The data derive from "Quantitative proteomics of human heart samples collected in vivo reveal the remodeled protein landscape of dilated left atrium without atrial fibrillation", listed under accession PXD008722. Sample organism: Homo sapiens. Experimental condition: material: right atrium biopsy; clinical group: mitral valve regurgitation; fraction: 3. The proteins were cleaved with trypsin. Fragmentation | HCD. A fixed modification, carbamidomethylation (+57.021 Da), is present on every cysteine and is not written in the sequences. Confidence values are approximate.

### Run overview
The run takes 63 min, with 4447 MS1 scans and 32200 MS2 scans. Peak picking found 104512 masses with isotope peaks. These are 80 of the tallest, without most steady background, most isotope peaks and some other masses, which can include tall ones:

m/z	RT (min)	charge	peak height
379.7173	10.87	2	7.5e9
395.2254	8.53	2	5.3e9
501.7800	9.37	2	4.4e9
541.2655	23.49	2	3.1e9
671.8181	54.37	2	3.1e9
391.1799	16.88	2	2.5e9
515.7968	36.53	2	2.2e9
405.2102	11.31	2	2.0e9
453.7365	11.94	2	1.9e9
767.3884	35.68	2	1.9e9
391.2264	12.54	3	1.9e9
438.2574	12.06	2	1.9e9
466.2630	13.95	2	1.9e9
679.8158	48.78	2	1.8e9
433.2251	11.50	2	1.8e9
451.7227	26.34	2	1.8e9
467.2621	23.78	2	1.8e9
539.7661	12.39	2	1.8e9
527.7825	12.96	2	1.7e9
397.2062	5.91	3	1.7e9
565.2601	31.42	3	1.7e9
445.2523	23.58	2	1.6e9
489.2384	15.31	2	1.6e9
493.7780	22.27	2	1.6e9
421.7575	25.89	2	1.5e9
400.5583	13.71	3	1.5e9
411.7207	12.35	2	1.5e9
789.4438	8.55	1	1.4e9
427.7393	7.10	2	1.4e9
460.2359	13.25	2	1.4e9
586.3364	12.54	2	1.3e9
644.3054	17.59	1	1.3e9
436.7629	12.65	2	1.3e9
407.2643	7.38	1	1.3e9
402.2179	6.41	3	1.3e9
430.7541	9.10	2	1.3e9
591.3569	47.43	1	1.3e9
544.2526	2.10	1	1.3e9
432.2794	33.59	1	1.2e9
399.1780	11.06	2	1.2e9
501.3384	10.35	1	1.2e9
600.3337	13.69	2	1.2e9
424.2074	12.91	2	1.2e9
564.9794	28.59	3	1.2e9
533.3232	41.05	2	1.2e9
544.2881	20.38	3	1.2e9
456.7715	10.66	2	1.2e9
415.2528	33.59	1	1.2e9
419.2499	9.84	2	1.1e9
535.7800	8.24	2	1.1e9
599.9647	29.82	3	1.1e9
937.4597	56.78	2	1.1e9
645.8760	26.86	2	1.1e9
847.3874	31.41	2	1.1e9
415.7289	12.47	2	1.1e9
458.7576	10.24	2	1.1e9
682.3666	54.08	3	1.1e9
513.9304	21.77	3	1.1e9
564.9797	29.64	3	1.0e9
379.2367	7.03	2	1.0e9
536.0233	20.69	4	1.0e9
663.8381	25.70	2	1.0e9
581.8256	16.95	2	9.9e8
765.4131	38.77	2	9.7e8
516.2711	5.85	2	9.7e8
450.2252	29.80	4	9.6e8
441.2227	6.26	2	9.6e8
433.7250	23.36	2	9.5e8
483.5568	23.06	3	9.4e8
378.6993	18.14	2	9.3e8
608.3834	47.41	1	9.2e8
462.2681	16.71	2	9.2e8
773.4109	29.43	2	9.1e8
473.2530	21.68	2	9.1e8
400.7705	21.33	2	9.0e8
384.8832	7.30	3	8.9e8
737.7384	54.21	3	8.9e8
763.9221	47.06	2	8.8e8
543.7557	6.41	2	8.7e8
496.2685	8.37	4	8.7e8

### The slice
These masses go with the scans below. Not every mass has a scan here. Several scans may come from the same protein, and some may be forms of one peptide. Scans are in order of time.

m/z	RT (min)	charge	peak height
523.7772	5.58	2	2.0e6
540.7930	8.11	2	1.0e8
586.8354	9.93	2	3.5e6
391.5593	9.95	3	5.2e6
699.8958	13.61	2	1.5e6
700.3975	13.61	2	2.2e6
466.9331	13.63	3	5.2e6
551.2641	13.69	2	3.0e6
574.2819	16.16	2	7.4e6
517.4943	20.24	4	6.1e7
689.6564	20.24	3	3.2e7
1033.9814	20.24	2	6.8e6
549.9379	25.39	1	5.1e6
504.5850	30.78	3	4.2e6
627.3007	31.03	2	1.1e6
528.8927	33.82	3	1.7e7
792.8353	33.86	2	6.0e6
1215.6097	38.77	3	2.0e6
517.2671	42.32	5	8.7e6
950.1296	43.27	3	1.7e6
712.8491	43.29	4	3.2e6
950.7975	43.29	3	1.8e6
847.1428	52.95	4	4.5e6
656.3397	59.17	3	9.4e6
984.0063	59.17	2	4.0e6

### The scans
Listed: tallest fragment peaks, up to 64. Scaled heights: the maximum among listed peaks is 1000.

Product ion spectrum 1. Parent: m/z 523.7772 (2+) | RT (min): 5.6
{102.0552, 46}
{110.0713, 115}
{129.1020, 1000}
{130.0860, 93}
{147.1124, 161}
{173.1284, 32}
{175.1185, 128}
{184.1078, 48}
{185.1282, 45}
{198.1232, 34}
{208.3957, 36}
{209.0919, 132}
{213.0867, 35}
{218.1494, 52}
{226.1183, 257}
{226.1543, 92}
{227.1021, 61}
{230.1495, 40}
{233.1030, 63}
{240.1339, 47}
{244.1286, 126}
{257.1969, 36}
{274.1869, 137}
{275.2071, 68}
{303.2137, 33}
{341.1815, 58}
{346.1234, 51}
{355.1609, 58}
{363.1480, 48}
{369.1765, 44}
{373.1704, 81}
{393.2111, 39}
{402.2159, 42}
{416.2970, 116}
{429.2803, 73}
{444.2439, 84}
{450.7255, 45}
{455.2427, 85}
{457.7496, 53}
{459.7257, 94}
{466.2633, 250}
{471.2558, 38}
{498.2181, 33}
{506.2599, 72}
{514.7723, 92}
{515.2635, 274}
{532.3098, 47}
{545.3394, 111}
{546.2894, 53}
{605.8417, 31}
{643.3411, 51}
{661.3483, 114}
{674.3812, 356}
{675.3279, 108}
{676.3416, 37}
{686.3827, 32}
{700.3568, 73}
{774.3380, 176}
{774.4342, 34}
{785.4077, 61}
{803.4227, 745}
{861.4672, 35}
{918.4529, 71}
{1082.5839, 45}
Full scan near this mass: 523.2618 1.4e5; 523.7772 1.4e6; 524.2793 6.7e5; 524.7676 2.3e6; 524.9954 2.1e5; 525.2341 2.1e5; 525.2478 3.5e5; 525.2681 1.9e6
Fragment ions: 147.11 y(1) +K, 303.21 y(2) +R, 416.30 y(3) +I, 545.34 y(4) +E, 674.38 y(5) +E, 803.42 y(6) +E, 402.22 y(6) 2+, 466.26 y(7) 2+ +K, 244.13 b(2) +DK, 373.17 b(3) +E, 450.73 b(7) 2+, 129.10 y(1)-H2O, 130.09 y(1)-NH3, 785.41 y(6)-H2O, 393.21 y(6)-H2O 2+, 457.75 y(7)-NH3 2+, 226.12 b(2)-H2O, 227.10 b(2)-NH3, 355.16 b(3)-H2O, 514.77 precursor-H2O 2+, 515.26 precursor-NH3 2+, 102.06 imm E
Shortlist:
1) DKEEEIRK (prob. 99%)

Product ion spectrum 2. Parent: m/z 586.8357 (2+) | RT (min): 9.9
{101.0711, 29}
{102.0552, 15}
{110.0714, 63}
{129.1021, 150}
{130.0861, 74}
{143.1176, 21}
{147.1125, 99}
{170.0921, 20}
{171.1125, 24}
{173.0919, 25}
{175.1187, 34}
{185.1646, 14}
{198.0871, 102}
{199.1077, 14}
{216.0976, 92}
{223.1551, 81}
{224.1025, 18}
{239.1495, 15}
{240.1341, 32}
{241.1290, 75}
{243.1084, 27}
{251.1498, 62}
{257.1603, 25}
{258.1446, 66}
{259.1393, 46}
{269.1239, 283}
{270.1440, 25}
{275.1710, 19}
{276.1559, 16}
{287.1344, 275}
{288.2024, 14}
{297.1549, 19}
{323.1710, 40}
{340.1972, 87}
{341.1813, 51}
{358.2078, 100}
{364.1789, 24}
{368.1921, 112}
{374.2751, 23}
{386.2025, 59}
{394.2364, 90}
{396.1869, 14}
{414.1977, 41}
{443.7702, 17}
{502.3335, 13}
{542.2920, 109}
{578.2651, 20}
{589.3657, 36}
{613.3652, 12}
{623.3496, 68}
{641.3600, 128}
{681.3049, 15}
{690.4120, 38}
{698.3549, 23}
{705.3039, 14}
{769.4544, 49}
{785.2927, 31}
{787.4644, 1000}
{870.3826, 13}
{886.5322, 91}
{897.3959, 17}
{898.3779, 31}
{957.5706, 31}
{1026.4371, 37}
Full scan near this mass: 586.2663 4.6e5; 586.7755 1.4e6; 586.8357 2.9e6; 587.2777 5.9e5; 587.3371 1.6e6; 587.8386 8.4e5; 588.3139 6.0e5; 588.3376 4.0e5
Fragment ions: 147.11 y(1) +K, 374.28 y(3) +KV, 502.33 y(4) +Q, 589.37 y(5) +S, 690.41 y(6) +T, 787.46 y(7) +P, 394.24 y(7) 2+, 886.53 y(8) +V, 443.77 y(8) 2+, 957.57 y(9) +A, 216.10 b(3) +GGT, 287.13 b(4) +A, 386.20 b(5) +V, 129.10 y(1)-H2O, 130.09 y(1)-NH3, 769.45 y(7)-H2O, 198.09 b(3)-H2O, 269.12 b(4)-H2O, 368.19 b(5)-H2O, 259.14 a(4), 358.21 a(5), 143.12 AV-CO internal, 171.11 AV internal, 173.09 TA internal, 199.11 PT internal, 257.16 QK internal, 414.20 PTSQ internal, 542.29 PTSQK internal, 641.36 PTSQKV internal, 101.07 imm Q
Shortlist:
1) GGTAVPTSQKVK (prob. 99%)

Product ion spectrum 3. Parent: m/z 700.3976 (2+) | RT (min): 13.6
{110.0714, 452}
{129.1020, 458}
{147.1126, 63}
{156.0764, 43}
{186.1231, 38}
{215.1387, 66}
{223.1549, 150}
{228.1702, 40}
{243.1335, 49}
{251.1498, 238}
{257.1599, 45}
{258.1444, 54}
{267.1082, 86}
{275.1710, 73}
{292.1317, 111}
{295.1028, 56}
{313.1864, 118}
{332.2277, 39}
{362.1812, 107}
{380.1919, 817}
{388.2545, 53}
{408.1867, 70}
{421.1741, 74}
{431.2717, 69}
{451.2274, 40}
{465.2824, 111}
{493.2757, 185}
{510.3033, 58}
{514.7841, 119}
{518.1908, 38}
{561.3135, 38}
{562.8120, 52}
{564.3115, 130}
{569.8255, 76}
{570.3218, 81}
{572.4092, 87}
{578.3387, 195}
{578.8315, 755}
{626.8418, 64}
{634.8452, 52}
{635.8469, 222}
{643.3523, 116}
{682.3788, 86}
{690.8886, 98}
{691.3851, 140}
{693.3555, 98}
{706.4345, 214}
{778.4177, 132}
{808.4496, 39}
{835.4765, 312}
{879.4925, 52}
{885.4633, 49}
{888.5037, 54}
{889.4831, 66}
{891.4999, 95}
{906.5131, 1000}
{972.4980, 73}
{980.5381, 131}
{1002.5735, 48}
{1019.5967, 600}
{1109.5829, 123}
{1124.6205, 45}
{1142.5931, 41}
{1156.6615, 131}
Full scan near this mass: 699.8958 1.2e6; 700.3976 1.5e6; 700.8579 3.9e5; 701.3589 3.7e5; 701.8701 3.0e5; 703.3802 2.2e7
Fragment ions: 147.11 y(1) +K, 275.17 y(2) +Q, 431.27 y(3) +R, 578.34 y(4) +F, 706.43 y(5) +K, 835.48 y(6) +E, 906.51 y(7) +A, 1019.60 y(8) +L, 510.30 y(8) 2+, 1156.66 y(9) +H, 578.83 y(9) 2+, 643.35 y(10) 2+ +E, 243.13 b(2) +LE, 380.19 b(3) +H, 493.28 b(4) +L, 564.31 b(5) +A, 693.36 b(6) +E, 1124.62 b(9) +KFR, 562.81 b(9) 2+, 626.84 b(10) 2+ +Q, 129.10 y(1)-H2O, 257.16 y(2)-H2O, 258.14 y(2)-NH3, 561.31 y(4)-NH3, 888.50 y(7)-H2O, 889.48 y(7)-NH3, 1002.57 y(8)-NH3, 569.83 y(9)-H2O 2+, 570.32 y(9)-NH3 2+, 634.85 y(10)-NH3 2+, 362.18 b(3)-H2O, 215.14 a(2), 465.28 a(4), 690.89 precursor-H2O 2+, 691.39 precursor-NH3 2+, 223.15 HL-CO internal, 251.15 HL internal, 267.11 EH internal, 451.23 EHLA internal, 110.07 imm H
Shortlist:
1) LEHLAEKFRQK picked at isotope +1 (prob. 99%)

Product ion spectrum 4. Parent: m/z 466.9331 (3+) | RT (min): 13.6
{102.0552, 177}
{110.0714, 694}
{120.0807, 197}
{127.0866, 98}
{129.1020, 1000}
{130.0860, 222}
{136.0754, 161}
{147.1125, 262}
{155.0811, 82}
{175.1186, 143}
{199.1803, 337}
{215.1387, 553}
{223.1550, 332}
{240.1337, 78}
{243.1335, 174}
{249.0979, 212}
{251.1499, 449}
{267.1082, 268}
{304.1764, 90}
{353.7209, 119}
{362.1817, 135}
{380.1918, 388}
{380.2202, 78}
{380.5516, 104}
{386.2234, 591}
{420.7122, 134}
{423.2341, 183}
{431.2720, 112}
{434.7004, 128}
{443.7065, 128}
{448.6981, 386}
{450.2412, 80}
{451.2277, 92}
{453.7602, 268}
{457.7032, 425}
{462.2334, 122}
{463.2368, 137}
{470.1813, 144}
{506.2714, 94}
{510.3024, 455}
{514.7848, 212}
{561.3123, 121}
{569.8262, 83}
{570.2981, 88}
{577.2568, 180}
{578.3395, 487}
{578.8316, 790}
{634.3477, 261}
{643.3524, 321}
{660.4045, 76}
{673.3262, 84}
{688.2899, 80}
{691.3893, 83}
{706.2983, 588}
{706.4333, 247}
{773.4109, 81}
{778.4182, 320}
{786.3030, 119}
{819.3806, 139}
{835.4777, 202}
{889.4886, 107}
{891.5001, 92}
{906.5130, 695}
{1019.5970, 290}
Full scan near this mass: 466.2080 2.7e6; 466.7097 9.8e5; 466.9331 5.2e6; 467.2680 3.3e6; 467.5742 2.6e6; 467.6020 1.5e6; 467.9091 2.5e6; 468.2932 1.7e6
Fragment ions: 147.11 y(1) +K, 431.27 y(3) +RQ, 578.34 y(4) +F, 706.43 y(5) +K, 353.72 y(5) 2+, 835.48 y(6) +E, 906.51 y(7) +A, 453.76 y(7) 2+, 1019.60 y(8) +L, 510.30 y(8) 2+, 578.83 y(9) 2+ +H, 386.22 y(9) 3+, 643.35 y(10) 2+ +E, 243.13 b(2) +LE, 380.19 b(3) +H, 129.10 y(1)-H2O, 130.09 y(1)-NH3, 561.31 y(4)-NH3, 889.49 y(7)-NH3, 569.83 y(9)-H2O 2+, 634.35 y(10)-H2O 2+, 362.18 b(3)-H2O, 215.14 a(2), 223.16 HL-CO internal, 249.10 EH-H2O internal, 251.15 HL internal, 267.11 EH internal, 304.18 FR internal, 451.23 EHLA internal, 102.06 imm E, 110.07 imm H, 120.08 imm F
Shortlist:
1) LEHLAEKFRQK (prob. 99%)

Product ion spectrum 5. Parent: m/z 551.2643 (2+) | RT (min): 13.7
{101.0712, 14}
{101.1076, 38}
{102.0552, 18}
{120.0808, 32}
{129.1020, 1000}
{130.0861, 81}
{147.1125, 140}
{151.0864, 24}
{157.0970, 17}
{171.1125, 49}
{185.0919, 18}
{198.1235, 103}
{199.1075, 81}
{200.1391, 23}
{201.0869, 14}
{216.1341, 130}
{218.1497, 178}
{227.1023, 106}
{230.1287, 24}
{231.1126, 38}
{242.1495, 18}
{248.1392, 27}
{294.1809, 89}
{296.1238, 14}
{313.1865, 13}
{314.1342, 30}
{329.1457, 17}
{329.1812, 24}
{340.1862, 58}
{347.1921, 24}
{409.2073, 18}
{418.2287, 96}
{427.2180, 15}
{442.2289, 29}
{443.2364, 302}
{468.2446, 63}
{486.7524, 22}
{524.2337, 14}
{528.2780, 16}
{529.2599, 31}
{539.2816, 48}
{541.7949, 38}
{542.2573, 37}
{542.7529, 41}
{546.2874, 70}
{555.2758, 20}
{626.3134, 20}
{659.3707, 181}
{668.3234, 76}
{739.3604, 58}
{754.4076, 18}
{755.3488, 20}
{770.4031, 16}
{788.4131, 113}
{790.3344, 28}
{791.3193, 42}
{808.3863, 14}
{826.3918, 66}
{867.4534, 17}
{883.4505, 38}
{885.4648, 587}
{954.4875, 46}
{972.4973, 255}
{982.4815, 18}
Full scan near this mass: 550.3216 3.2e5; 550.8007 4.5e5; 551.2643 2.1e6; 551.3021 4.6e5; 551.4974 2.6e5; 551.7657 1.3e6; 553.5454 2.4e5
Fragment ions: 147.11 y(1) +K, 294.18 y(2) +F, 409.21 y(3) +D, 524.23 y(4) +D, 739.36 y(6) +SK, 826.39 y(7) +S, 129.10 y(1)-H2O, 130.09 y(1)-NH3, 808.39 y(7)-H2O, 790.33 b(7)-H2O, 791.32 b(7)-NH3, 101.07 a(1), 248.14 a(2), 542.26 precursor-H2O 2+, 542.75 precursor-NH3 2+, 101.11 imm K, 120.08 imm F
Shortlist:
1) QFSSKDDFK (prob. 90%)

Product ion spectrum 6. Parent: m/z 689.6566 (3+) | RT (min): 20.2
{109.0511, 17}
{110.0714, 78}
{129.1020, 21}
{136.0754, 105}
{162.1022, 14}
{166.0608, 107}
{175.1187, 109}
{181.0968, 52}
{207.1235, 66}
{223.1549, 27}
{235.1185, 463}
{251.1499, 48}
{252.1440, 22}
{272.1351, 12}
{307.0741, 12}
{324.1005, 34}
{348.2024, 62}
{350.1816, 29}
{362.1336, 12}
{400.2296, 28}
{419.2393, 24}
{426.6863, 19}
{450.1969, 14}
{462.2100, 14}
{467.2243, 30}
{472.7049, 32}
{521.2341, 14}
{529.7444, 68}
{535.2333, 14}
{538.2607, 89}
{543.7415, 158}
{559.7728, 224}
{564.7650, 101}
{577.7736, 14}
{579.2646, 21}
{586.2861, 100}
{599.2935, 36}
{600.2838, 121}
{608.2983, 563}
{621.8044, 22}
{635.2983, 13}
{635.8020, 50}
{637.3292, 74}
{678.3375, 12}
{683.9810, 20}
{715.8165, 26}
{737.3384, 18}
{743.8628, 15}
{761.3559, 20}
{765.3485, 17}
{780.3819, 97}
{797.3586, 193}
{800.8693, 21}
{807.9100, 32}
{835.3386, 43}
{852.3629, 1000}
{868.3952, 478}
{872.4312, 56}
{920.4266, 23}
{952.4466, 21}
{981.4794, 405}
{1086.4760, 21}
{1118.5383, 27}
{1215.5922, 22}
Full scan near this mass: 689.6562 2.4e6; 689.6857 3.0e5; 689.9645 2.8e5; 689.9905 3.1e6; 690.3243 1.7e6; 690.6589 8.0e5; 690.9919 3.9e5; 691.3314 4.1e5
Fragment ions: 175.12 y(1) +R, 467.22 y(3) +YE, 538.26 y(4) +A, 637.33 y(5) +V, 797.36 y(6) +C, 868.40 y(7) +A, 981.48 y(8) +L, 1118.54 y(9) +H, 559.77 y(9) 2+, 1215.59 y(10) +P, 608.30 y(10) 2+, 743.86 y(12) 2+ +RD, 807.91 y(13) 2+ +K, 872.43 y(14) 2+ +E, 952.45 y(15) 2+ +C, 635.30 y(15) 3+, 324.10 b(2) +YC, 737.34 b(5) +EKR, 852.36 b(6) +D, 426.69 b(6) 2+, 1086.48 b(8) +PH, 543.74 b(8) 2+, 600.28 b(9) 2+ +L, 635.80 b(10) 2+ +A, 715.82 b(11) 2+ +C, 765.35 b(12) 2+ +V, 800.87 b(13) 2+ +A, 450.20 y(3)-NH3, 521.23 y(4)-NH3, 599.29 y(10)-H2O 2+, 835.34 b(6)-NH3, 535.23 b(8)-NH3 2+, 683.98 precursor-NH3 3+, 207.12 PH-CO internal, 223.15 HL-CO internal, 235.12 PH internal, 251.15 HL internal, 272.14 RD internal, 348.20 PHL internal, 400.23 KRD internal, 419.24 PHLA internal, 678.34 PHLACV internal, 110.07 imm H, 136.08 imm Y
Shortlist:
1) YCEKRDPHLACVAYER (prob. 99%)

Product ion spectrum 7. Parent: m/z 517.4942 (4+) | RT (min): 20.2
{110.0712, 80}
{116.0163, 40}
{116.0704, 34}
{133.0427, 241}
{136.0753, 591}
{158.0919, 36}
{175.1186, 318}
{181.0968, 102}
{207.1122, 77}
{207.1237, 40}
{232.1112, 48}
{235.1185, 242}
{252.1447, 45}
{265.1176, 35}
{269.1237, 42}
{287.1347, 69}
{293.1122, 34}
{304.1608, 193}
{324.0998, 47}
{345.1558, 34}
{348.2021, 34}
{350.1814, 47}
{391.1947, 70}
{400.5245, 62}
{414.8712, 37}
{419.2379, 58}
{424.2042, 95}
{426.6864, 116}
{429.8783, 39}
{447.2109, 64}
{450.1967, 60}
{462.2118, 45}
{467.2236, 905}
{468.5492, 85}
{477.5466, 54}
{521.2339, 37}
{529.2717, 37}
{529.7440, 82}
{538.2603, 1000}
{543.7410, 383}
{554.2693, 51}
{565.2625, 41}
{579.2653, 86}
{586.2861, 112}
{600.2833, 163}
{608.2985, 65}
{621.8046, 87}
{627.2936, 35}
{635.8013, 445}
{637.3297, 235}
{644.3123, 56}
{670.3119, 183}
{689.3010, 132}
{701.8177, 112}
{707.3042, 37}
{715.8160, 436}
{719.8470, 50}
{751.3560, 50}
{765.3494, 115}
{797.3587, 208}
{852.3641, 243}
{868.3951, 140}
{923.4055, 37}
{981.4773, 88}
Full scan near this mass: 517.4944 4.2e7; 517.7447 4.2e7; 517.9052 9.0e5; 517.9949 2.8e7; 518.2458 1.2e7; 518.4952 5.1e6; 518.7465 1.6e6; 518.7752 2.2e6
Same neutral mass as scan 6, at another charge and at about the same time. Shared peaks include that scan's y(1), y(3), y(4), y(5), y(6), y(7), y(8) and y(10) 2+.
Fragment ions: 175.12 y(1) +R, 304.16 y(2) +E, 467.22 y(3) +Y, 538.26 y(4) +A, 637.33 y(5) +V, 797.36 y(6) +C, 868.40 y(7) +A, 981.48 y(8) +L, 608.30 y(10) 2+ +PH, 324.10 b(2) +YC, 852.36 b(6), 426.69 b(6) 2+, 543.74 b(8) 2+ +PH, 600.28 b(9) 2+ +L, 400.52 b(9) 3+, 635.80 b(10) 2+ +A, 424.20 b(10) 3+, 715.82 b(11) 2+ +C, 477.55 b(11) 3+, 765.35 b(12) 2+ +V, 158.09 y(1)-NH3, 287.13 y(2)-NH3, 450.20 y(3)-NH3, 521.23 y(4)-NH3, 627.29 b(10)-NH3 2+, 707.30 b(11)-NH3 2+, 207.12 PH-CO internal, 235.12 PH internal, 265.12 YE-CO internal, 293.11 YE internal, 345.16 LAC internal, 348.20 PHL internal, 419.24 PHLA internal, 529.27 EKRD internal, 579.27 PHLAC internal, 110.07 imm H, 133.04 imm C(cam), 136.08 imm Y
Shortlist:
1) YCEKRDPHLACVAYER (prob. 99%)

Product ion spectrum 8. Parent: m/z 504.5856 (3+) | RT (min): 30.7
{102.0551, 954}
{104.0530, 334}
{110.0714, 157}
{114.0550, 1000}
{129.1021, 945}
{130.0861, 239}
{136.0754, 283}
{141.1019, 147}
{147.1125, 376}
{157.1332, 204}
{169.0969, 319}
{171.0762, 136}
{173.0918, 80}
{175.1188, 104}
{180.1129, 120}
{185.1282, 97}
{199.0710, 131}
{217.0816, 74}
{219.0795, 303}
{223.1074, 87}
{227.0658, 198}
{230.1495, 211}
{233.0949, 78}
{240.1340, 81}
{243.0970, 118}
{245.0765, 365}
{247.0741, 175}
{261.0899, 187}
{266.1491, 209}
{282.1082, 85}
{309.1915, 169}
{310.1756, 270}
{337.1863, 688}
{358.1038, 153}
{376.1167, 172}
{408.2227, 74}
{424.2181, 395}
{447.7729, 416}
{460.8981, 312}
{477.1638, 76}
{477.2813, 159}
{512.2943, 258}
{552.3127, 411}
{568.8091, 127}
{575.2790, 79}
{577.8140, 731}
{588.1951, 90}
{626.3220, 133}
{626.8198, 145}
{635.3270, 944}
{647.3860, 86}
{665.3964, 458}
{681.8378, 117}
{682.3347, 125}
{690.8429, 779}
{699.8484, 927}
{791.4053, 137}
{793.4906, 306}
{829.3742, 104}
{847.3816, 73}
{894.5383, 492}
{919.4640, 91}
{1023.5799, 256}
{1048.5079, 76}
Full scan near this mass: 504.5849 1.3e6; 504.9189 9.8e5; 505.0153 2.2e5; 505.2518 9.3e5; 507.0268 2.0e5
Fragment ions: 147.11 y(1) +K, 310.18 y(2) +Y, 424.22 y(3) +N, 552.31 y(4) +K, 665.40 y(5) +I, 793.49 y(6) +K, 894.54 y(7) +T, 447.77 y(7) 2+, 1023.58 y(8) +E, 512.29 y(8) 2+, 577.81 y(9) 2+ +M, 635.33 y(10) 2+ +D, 699.85 y(11) 2+ +E, 114.06 b(1) +[+42.0106]-A, 243.10 b(2) +E, 129.10 y(1)-H2O, 130.09 y(1)-NH3, 568.81 y(9)-H2O 2+, 626.32 y(10)-H2O 2+, 626.82 y(10)-NH3 2+, 690.84 y(11)-H2O 2+, 217.08 ED-CO internal, 219.08 DM-CO internal, 227.07 ED-H2O internal, 230.15 TK internal, 233.09 ME-CO internal, 245.08 ED internal, 247.07 DM internal, 261.09 ME internal, 358.10 EDM-H2O internal, 376.12 EDM internal, 477.16 DMET internal, 102.06 imm E, 104.05 imm M, 136.08 imm Y
Shortlist:
1) [+42.0106]-AEDMETKIKNYK (prob. 99%)

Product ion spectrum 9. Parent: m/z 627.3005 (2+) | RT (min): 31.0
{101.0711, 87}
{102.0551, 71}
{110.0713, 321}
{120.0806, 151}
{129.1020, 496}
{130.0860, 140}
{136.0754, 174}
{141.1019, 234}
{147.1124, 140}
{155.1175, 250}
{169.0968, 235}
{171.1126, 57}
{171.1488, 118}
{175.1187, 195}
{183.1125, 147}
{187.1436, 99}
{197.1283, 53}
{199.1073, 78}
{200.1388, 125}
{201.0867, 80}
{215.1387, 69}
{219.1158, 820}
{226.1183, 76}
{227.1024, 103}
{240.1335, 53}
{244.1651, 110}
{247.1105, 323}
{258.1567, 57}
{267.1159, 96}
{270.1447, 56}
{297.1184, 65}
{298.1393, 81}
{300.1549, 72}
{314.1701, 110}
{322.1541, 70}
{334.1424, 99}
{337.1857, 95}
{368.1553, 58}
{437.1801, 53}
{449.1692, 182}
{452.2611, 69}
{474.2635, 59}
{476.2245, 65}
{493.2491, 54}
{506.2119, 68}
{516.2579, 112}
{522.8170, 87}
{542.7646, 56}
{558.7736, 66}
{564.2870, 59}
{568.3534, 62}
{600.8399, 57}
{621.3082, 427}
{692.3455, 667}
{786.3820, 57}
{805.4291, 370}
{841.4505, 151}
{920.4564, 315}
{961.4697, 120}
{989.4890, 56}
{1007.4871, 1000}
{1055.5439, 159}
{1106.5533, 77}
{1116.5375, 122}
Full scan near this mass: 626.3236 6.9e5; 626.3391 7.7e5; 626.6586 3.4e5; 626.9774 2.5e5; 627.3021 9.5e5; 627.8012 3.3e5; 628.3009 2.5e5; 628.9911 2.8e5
Fragment ions: 175.12 y(1) +R, 493.25 y(3) +W[+3.9949]Q, 564.29 y(4) +A, 621.31 y(5) +G, 692.35 y(6) +A, 805.43 y(7) +I, 920.46 y(8) +D, 1007.49 y(9) +S, 1106.55 y(10) +V, 247.11 b(2) +M[+15.9949]V, 334.14 b(3) +S, 449.17 b(4) +D, 476.22 y(3)-NH3, 183.11 b(2)-CH4SO, 270.14 b(3)-CH4SO, 219.12 a(2), 300.15 DIA internal, 101.07 imm Q
Shortlist:
1) M[+15.9949]VSDIAGAW[+3.9949]QR (prob. 90%)

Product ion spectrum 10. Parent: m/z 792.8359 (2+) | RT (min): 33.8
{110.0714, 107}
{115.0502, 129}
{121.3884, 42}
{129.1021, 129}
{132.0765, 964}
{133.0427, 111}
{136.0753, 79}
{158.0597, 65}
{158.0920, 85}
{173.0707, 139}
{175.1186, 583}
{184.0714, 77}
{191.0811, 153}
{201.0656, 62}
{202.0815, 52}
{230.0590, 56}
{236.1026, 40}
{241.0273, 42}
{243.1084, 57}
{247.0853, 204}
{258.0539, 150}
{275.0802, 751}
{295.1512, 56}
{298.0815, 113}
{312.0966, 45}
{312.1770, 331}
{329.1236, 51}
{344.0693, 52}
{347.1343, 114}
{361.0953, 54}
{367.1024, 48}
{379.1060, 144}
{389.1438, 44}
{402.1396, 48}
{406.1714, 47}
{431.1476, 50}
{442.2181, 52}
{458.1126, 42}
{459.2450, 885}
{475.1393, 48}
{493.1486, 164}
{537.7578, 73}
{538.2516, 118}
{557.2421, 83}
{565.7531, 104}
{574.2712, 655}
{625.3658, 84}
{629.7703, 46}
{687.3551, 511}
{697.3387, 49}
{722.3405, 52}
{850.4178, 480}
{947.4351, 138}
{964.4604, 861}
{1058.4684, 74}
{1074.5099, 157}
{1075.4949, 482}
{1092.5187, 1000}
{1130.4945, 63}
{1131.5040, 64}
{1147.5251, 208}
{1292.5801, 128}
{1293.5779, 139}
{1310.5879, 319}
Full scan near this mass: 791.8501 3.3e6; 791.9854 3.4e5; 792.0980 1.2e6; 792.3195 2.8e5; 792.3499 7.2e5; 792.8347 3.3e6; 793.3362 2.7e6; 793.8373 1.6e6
Fragment ions: 175.12 y(1) +R, 312.18 y(2) +H, 459.25 y(3) +F, 574.27 y(4) +D, 687.36 y(5) +L, 850.42 y(6) +Y, 964.46 y(7) +N, 1092.52 y(8) +Q, 1310.59 y(9) +W[+31.9898], 275.08 b(2) +NC, 493.15 b(3) +W[+31.9898], 158.09 y(1)-NH3, 295.15 y(2)-NH3, 442.22 y(3)-NH3, 557.24 y(4)-NH3, 947.44 y(7)-NH3, 1074.51 y(8)-H2O, 1075.49 y(8)-NH3, 537.76 y(8)-H2O 2+, 538.25 y(8)-NH3 2+, 1292.58 y(9)-H2O, 258.05 b(2)-NH3, 475.14 b(3)-H2O, 247.09 a(2), 243.11 QN internal, 347.13 W[+31.9898]Q internal, 379.11 CW[+31.9898] internal, 406.17 QNY internal, 110.07 imm H, 133.04 imm C(cam), 136.08 imm Y, 1293.58 y(9)-H2O 13C
Shortlist:
1) NCW[+31.9898]QNYLDFHR (prob. 90%)

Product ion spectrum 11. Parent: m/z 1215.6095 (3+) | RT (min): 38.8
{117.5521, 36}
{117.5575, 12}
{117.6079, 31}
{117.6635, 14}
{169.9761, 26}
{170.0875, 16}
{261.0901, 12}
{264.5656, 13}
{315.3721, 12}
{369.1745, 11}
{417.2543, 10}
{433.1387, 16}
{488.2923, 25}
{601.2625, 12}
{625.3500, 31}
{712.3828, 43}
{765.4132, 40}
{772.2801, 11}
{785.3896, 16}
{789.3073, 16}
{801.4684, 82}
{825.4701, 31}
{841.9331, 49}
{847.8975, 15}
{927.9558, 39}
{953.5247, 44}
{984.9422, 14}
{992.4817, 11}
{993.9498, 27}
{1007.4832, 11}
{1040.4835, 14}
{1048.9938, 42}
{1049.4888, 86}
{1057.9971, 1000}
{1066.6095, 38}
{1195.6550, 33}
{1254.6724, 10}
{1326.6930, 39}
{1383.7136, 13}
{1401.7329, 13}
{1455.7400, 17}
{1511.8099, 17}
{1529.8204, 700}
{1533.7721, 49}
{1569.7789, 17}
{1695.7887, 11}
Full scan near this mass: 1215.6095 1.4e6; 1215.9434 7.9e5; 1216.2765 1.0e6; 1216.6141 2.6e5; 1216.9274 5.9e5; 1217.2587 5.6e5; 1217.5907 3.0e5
Fragment ions: -
Shortlist: no confident match

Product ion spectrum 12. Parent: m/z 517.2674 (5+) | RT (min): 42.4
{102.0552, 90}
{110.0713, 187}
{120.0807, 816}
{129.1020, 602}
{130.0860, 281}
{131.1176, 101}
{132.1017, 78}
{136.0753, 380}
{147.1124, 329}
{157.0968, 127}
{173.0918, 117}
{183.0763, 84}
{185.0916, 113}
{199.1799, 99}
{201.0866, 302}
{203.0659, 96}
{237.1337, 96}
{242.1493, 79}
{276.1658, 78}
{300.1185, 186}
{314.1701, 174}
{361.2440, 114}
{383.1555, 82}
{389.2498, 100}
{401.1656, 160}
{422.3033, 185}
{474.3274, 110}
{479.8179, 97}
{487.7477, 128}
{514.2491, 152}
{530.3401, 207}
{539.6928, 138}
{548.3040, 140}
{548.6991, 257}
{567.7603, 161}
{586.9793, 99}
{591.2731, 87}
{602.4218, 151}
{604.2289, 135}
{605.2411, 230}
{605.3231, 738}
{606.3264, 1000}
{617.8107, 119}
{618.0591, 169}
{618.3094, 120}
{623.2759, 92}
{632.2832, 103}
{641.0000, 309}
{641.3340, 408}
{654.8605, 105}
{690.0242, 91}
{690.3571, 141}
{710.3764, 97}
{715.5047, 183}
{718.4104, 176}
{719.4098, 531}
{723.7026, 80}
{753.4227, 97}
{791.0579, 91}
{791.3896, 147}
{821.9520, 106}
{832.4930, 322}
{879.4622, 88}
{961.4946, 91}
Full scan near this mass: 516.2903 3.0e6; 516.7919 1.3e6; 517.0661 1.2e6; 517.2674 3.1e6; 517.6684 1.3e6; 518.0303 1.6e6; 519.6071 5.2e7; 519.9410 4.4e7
Fragment ions: 147.11 y(1) +K, 361.24 y(3) +TL, 474.33 y(4) +L, 602.42 y(5) +K, 715.50 y(6) +L, 422.30 y(7) 2+ +K, 479.82 y(8) 2+ +D, 530.34 y(9) 2+ +T, 753.42 y(13) 2+, 821.95 y(14) 2+ +H, 548.30 y(14) 3+, 879.46 y(15) 2+ +D, 641.00 y(16) 3+ +Y, 690.02 y(17) 3+ +F, 723.70 y(18) 3+ +T, 791.06 y(20) 3+ +SD, 514.25 b(5), 129.10 y(1)-H2O, 130.09 y(1)-NH3, 300.12 PSD internal, 401.17 PSDT internal, 102.06 imm E, 110.07 imm H, 120.08 imm F, 136.08 imm Y, 641.33 y(16) 3+ 13C, 690.36 y(17) 3+ 13C, 791.39 y(20) 3+ 13C
Shortlist:
1) IPSDTFYDHEDTTTDKLKLTLK picked at isotope +1 (prob. 99%)

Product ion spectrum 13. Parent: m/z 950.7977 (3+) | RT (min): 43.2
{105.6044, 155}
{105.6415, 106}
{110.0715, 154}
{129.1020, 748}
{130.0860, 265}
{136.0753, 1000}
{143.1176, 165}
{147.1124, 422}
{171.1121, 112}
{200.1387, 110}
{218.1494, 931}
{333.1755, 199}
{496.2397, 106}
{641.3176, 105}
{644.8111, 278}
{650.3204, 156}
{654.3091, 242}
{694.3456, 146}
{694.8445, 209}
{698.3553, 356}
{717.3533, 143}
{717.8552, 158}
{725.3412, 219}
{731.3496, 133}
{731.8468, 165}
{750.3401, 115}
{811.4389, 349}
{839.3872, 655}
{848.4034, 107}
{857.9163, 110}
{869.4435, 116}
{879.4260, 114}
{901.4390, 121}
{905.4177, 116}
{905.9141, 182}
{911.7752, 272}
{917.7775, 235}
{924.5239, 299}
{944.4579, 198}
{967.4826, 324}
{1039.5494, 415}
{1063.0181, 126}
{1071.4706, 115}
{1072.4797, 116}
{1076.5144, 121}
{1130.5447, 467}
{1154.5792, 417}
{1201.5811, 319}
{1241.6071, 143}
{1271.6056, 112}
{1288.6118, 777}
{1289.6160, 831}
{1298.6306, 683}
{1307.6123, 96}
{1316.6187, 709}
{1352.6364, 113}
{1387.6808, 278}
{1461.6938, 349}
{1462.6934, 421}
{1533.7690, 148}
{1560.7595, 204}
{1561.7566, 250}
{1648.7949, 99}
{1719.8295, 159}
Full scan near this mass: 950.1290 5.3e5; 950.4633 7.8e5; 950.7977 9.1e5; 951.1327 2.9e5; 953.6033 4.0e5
Fragment ions: 147.11 y(1) +K, 218.15 y(2) +A, 333.18 y(3) +D, 496.24 y(4) +Y, 654.31 y(6) +GT, 725.34 y(7) +A, 839.39 y(8) +N, 967.48 y(9) +K, 1130.54 y(10) +Y, 1201.58 y(11) +A, 1288.61 y(12) +S, 644.81 y(12) 2+, 1387.68 y(13) +V, 694.35 y(13) 2+, 905.42 y(17) 2+, 171.11 b(2) +GI, 698.36 b(7), 811.44 b(8) +I, 924.52 b(9) +L, 1039.55 b(10) +D, 1154.58 b(11) +D, 1241.61 b(12) +S, 1298.63 b(13) +G, 1461.69 b(14) +Y, 731.35 b(14) 2+, 1560.76 b(15) +V, 129.10 y(1)-H2O, 130.09 y(1)-NH3, 200.14 y(2)-H2O, 1307.61 b(25)-NH3 2+, 143.12 a(2), 944.46 precursor-NH3 3+, 136.08 imm Y, 694.84 y(13) 2+ 13C, 731.85 b(14) 2+ 13C, 905.91 y(17) 2+ 13C, 1289.62 y(12) 13C, 1462.69 b(14) 13C, 1561.76 b(15) 13C
Shortlist:
1) GIAGRQDILDDSGYVSAYKNAGTYDAK picked at isotope +2 (prob. 99%)

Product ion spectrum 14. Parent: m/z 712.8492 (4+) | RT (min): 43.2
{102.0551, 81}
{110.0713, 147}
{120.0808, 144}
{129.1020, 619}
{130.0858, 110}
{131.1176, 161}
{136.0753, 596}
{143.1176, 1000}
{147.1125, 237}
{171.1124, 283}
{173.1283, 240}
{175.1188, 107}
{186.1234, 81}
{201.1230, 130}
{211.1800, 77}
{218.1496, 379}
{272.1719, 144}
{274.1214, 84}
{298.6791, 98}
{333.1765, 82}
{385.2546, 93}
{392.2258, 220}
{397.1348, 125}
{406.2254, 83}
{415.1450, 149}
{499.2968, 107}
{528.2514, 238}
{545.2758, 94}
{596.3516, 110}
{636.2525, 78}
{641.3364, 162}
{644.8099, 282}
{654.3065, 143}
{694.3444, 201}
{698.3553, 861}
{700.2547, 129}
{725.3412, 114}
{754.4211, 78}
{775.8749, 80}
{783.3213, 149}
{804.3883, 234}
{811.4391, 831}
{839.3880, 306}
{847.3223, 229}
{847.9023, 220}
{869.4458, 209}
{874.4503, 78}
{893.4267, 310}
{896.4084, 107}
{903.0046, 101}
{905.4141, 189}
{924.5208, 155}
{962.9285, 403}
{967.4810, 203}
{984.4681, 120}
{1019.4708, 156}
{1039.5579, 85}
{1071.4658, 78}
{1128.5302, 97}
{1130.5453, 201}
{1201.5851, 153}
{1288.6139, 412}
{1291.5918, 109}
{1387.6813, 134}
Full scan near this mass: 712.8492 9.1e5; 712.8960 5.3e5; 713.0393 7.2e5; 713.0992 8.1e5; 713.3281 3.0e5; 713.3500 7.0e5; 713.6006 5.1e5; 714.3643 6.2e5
Fragment ions: 147.11 y(1) +K, 218.15 y(2) +A, 333.18 y(3) +D, 654.31 y(6) +GTY, 725.34 y(7) +A, 839.39 y(8) +N, 967.48 y(9) +K, 1130.55 y(10) +Y, 1201.59 y(11) +A, 1288.61 y(12) +S, 644.81 y(12) 2+, 1387.68 y(13) +V, 694.34 y(13) 2+, 775.87 y(14) 2+ +Y, 804.39 y(15) 2+ +G, 847.90 y(16) 2+ +S, 905.41 y(17) 2+ +D, 962.93 y(18) 2+ +D, 1019.47 y(19) 2+ +L, 893.43 y(25) 3+, 171.11 b(2) +GI, 698.36 b(7), 811.44 b(8) +I, 406.23 b(8) 2+, 924.52 b(9) +L, 1039.56 b(10) +D, 129.10 y(1)-H2O, 130.09 y(1)-NH3, 201.12 y(2)-NH3, 896.41 y(17)-H2O 2+, 143.12 a(2), 136.08 imm Y
Shortlist:
1) GIAGRQDILDDSGYVSAYKNAGTYDAK (prob. 99%)

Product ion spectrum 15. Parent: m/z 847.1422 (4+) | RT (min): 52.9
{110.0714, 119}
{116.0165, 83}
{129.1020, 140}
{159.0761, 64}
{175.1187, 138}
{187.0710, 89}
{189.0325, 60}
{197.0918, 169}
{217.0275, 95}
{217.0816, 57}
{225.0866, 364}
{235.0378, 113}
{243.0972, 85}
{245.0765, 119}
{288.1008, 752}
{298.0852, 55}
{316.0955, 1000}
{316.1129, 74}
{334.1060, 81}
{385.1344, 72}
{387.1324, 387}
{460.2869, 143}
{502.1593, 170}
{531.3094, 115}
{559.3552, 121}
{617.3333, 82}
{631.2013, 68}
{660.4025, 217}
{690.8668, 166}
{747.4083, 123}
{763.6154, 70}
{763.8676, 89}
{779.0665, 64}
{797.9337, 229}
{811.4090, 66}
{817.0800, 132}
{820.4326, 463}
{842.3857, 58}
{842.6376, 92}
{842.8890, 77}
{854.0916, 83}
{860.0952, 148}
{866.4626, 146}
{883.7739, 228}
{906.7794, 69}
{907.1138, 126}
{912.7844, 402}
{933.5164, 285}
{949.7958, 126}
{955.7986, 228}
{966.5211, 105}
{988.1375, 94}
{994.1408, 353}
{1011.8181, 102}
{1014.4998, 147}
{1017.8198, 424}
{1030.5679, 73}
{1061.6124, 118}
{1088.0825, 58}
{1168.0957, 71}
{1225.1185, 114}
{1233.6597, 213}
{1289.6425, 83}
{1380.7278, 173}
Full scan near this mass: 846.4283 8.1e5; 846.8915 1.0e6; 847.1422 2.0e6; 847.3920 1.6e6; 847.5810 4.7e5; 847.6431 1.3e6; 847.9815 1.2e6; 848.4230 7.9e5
Fragment ions: -
Shortlist: unknown

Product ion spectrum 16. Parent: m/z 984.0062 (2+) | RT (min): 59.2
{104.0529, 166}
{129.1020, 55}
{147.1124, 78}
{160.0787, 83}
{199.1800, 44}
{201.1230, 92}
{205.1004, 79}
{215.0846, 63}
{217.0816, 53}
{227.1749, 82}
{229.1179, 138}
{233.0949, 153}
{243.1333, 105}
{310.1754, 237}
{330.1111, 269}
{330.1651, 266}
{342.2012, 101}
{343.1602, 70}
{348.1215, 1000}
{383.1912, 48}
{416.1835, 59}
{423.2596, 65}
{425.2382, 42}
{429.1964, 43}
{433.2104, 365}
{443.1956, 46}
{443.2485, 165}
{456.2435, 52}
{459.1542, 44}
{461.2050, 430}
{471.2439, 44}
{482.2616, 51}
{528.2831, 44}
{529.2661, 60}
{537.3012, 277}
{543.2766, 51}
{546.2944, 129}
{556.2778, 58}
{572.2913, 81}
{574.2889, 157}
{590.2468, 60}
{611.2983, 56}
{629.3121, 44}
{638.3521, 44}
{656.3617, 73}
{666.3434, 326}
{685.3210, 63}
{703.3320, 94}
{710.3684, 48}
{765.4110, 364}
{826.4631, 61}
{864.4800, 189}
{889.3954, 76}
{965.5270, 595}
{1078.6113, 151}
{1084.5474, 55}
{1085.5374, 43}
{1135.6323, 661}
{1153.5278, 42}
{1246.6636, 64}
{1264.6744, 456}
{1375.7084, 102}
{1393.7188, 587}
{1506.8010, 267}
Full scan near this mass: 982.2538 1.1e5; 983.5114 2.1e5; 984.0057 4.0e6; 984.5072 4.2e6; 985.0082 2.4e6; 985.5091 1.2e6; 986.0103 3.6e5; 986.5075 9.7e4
Fragment ions: 147.11 y(1) +K, 310.18 y(2) +Y, 423.26 y(3) +I, 537.30 y(4) +N, 666.34 y(5) +E, 765.41 y(6) +V, 864.48 y(7) +V, 965.53 y(8) +T, 1078.61 y(9) +I, 1135.63 y(10) +G, 1264.67 y(11) +E, 1393.72 y(12) +E, 1506.80 y(13) +L, 233.09 b(2) +MT, 348.12 b(3) +D, 461.21 b(4) +L, 574.29 b(5) +L, 703.33 b(6) +E, 889.40 b(8) +EG, 129.10 y(1)-H2O, 1246.66 y(11)-H2O, 1375.71 y(12)-H2O, 215.08 b(2)-H2O, 330.11 b(3)-H2O, 443.20 b(4)-H2O, 556.28 b(5)-H2O, 685.32 b(6)-H2O, 205.10 a(2), 433.21 a(4), 546.29 a(5), 199.18 LL-CO internal, 201.12 TV internal, 217.08 TD internal, 227.17 LL internal, 229.12 DL internal, 243.13 LE internal, 330.17 TDL internal, 342.20 DLL internal, 343.16 VEN internal, 429.20 LEEG internal, 443.25 TDLL internal, 456.24 VENI internal, 471.24 DLLE internal, 104.05 imm M
Shortlist:
1) MTDLLEEGITVVENIYK (prob. 99%)

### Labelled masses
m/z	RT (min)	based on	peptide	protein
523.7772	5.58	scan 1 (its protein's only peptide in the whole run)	DKEEEIRK	SLC9A1 (or a close relative) (rests on one peptide)
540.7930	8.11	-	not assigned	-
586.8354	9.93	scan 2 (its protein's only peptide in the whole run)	GGTAVPTSQKVK	TIMM21 (rests on one peptide)
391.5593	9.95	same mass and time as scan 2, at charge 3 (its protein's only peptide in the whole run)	GGTAVPTSQKVK	TIMM21 (rests on one peptide)
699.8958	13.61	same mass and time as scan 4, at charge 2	LEHLAEKFRQK	ACTN2
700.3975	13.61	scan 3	LEHLAEKFRQK picked at isotope +1	ACTN2
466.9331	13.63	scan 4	LEHLAEKFRQK	ACTN2
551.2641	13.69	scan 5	QFSSKDDFK	COL28A1
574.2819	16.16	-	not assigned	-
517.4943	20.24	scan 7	YCEKRDPHLACVAYER	CLTC (or a close relative)
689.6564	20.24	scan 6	YCEKRDPHLACVAYER	CLTC (or a close relative)
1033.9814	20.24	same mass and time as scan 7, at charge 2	YCEKRDPHLACVAYER	CLTC (or a close relative)
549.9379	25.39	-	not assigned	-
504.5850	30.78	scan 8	[+42.0106]-AEDMETKIKNYK	COX6B1
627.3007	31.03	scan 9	M[+15.9949]VSDIAGAW[+3.9949]QR	ACTN2
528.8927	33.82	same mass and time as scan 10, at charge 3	NCW[+31.9898]QNYLDFHR	COX6B1
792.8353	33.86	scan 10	NCW[+31.9898]QNYLDFHR	COX6B1
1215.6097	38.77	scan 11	not assigned	-
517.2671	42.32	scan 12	IPSDTFYDHEDTTTDKLKLTLK picked at isotope +1	DAG1
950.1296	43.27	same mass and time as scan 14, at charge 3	GIAGRQDILDDSGYVSAYKNAGTYDAK	TPPP3
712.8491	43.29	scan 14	GIAGRQDILDDSGYVSAYKNAGTYDAK	TPPP3
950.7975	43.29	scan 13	GIAGRQDILDDSGYVSAYKNAGTYDAK picked at isotope +2	TPPP3
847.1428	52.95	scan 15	not assigned	-
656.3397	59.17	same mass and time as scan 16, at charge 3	MTDLLEEGITVVENIYK	STXBP3
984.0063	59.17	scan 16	MTDLLEEGITVVENIYK	STXBP3

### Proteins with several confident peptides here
- Scans 3, 4 and 9: 2 peptides of Alpha-actinin-2 (ACTN2, P35609). These scans cover residues 367-377 and 399-409 of its 894 residues.
- Scans 8 and 10: 2 peptides of Cytochrome c oxidase subunit 6B1 (COX6B1, P14854). These scans cover residues 2-13 and 29-39 of its 86 residues.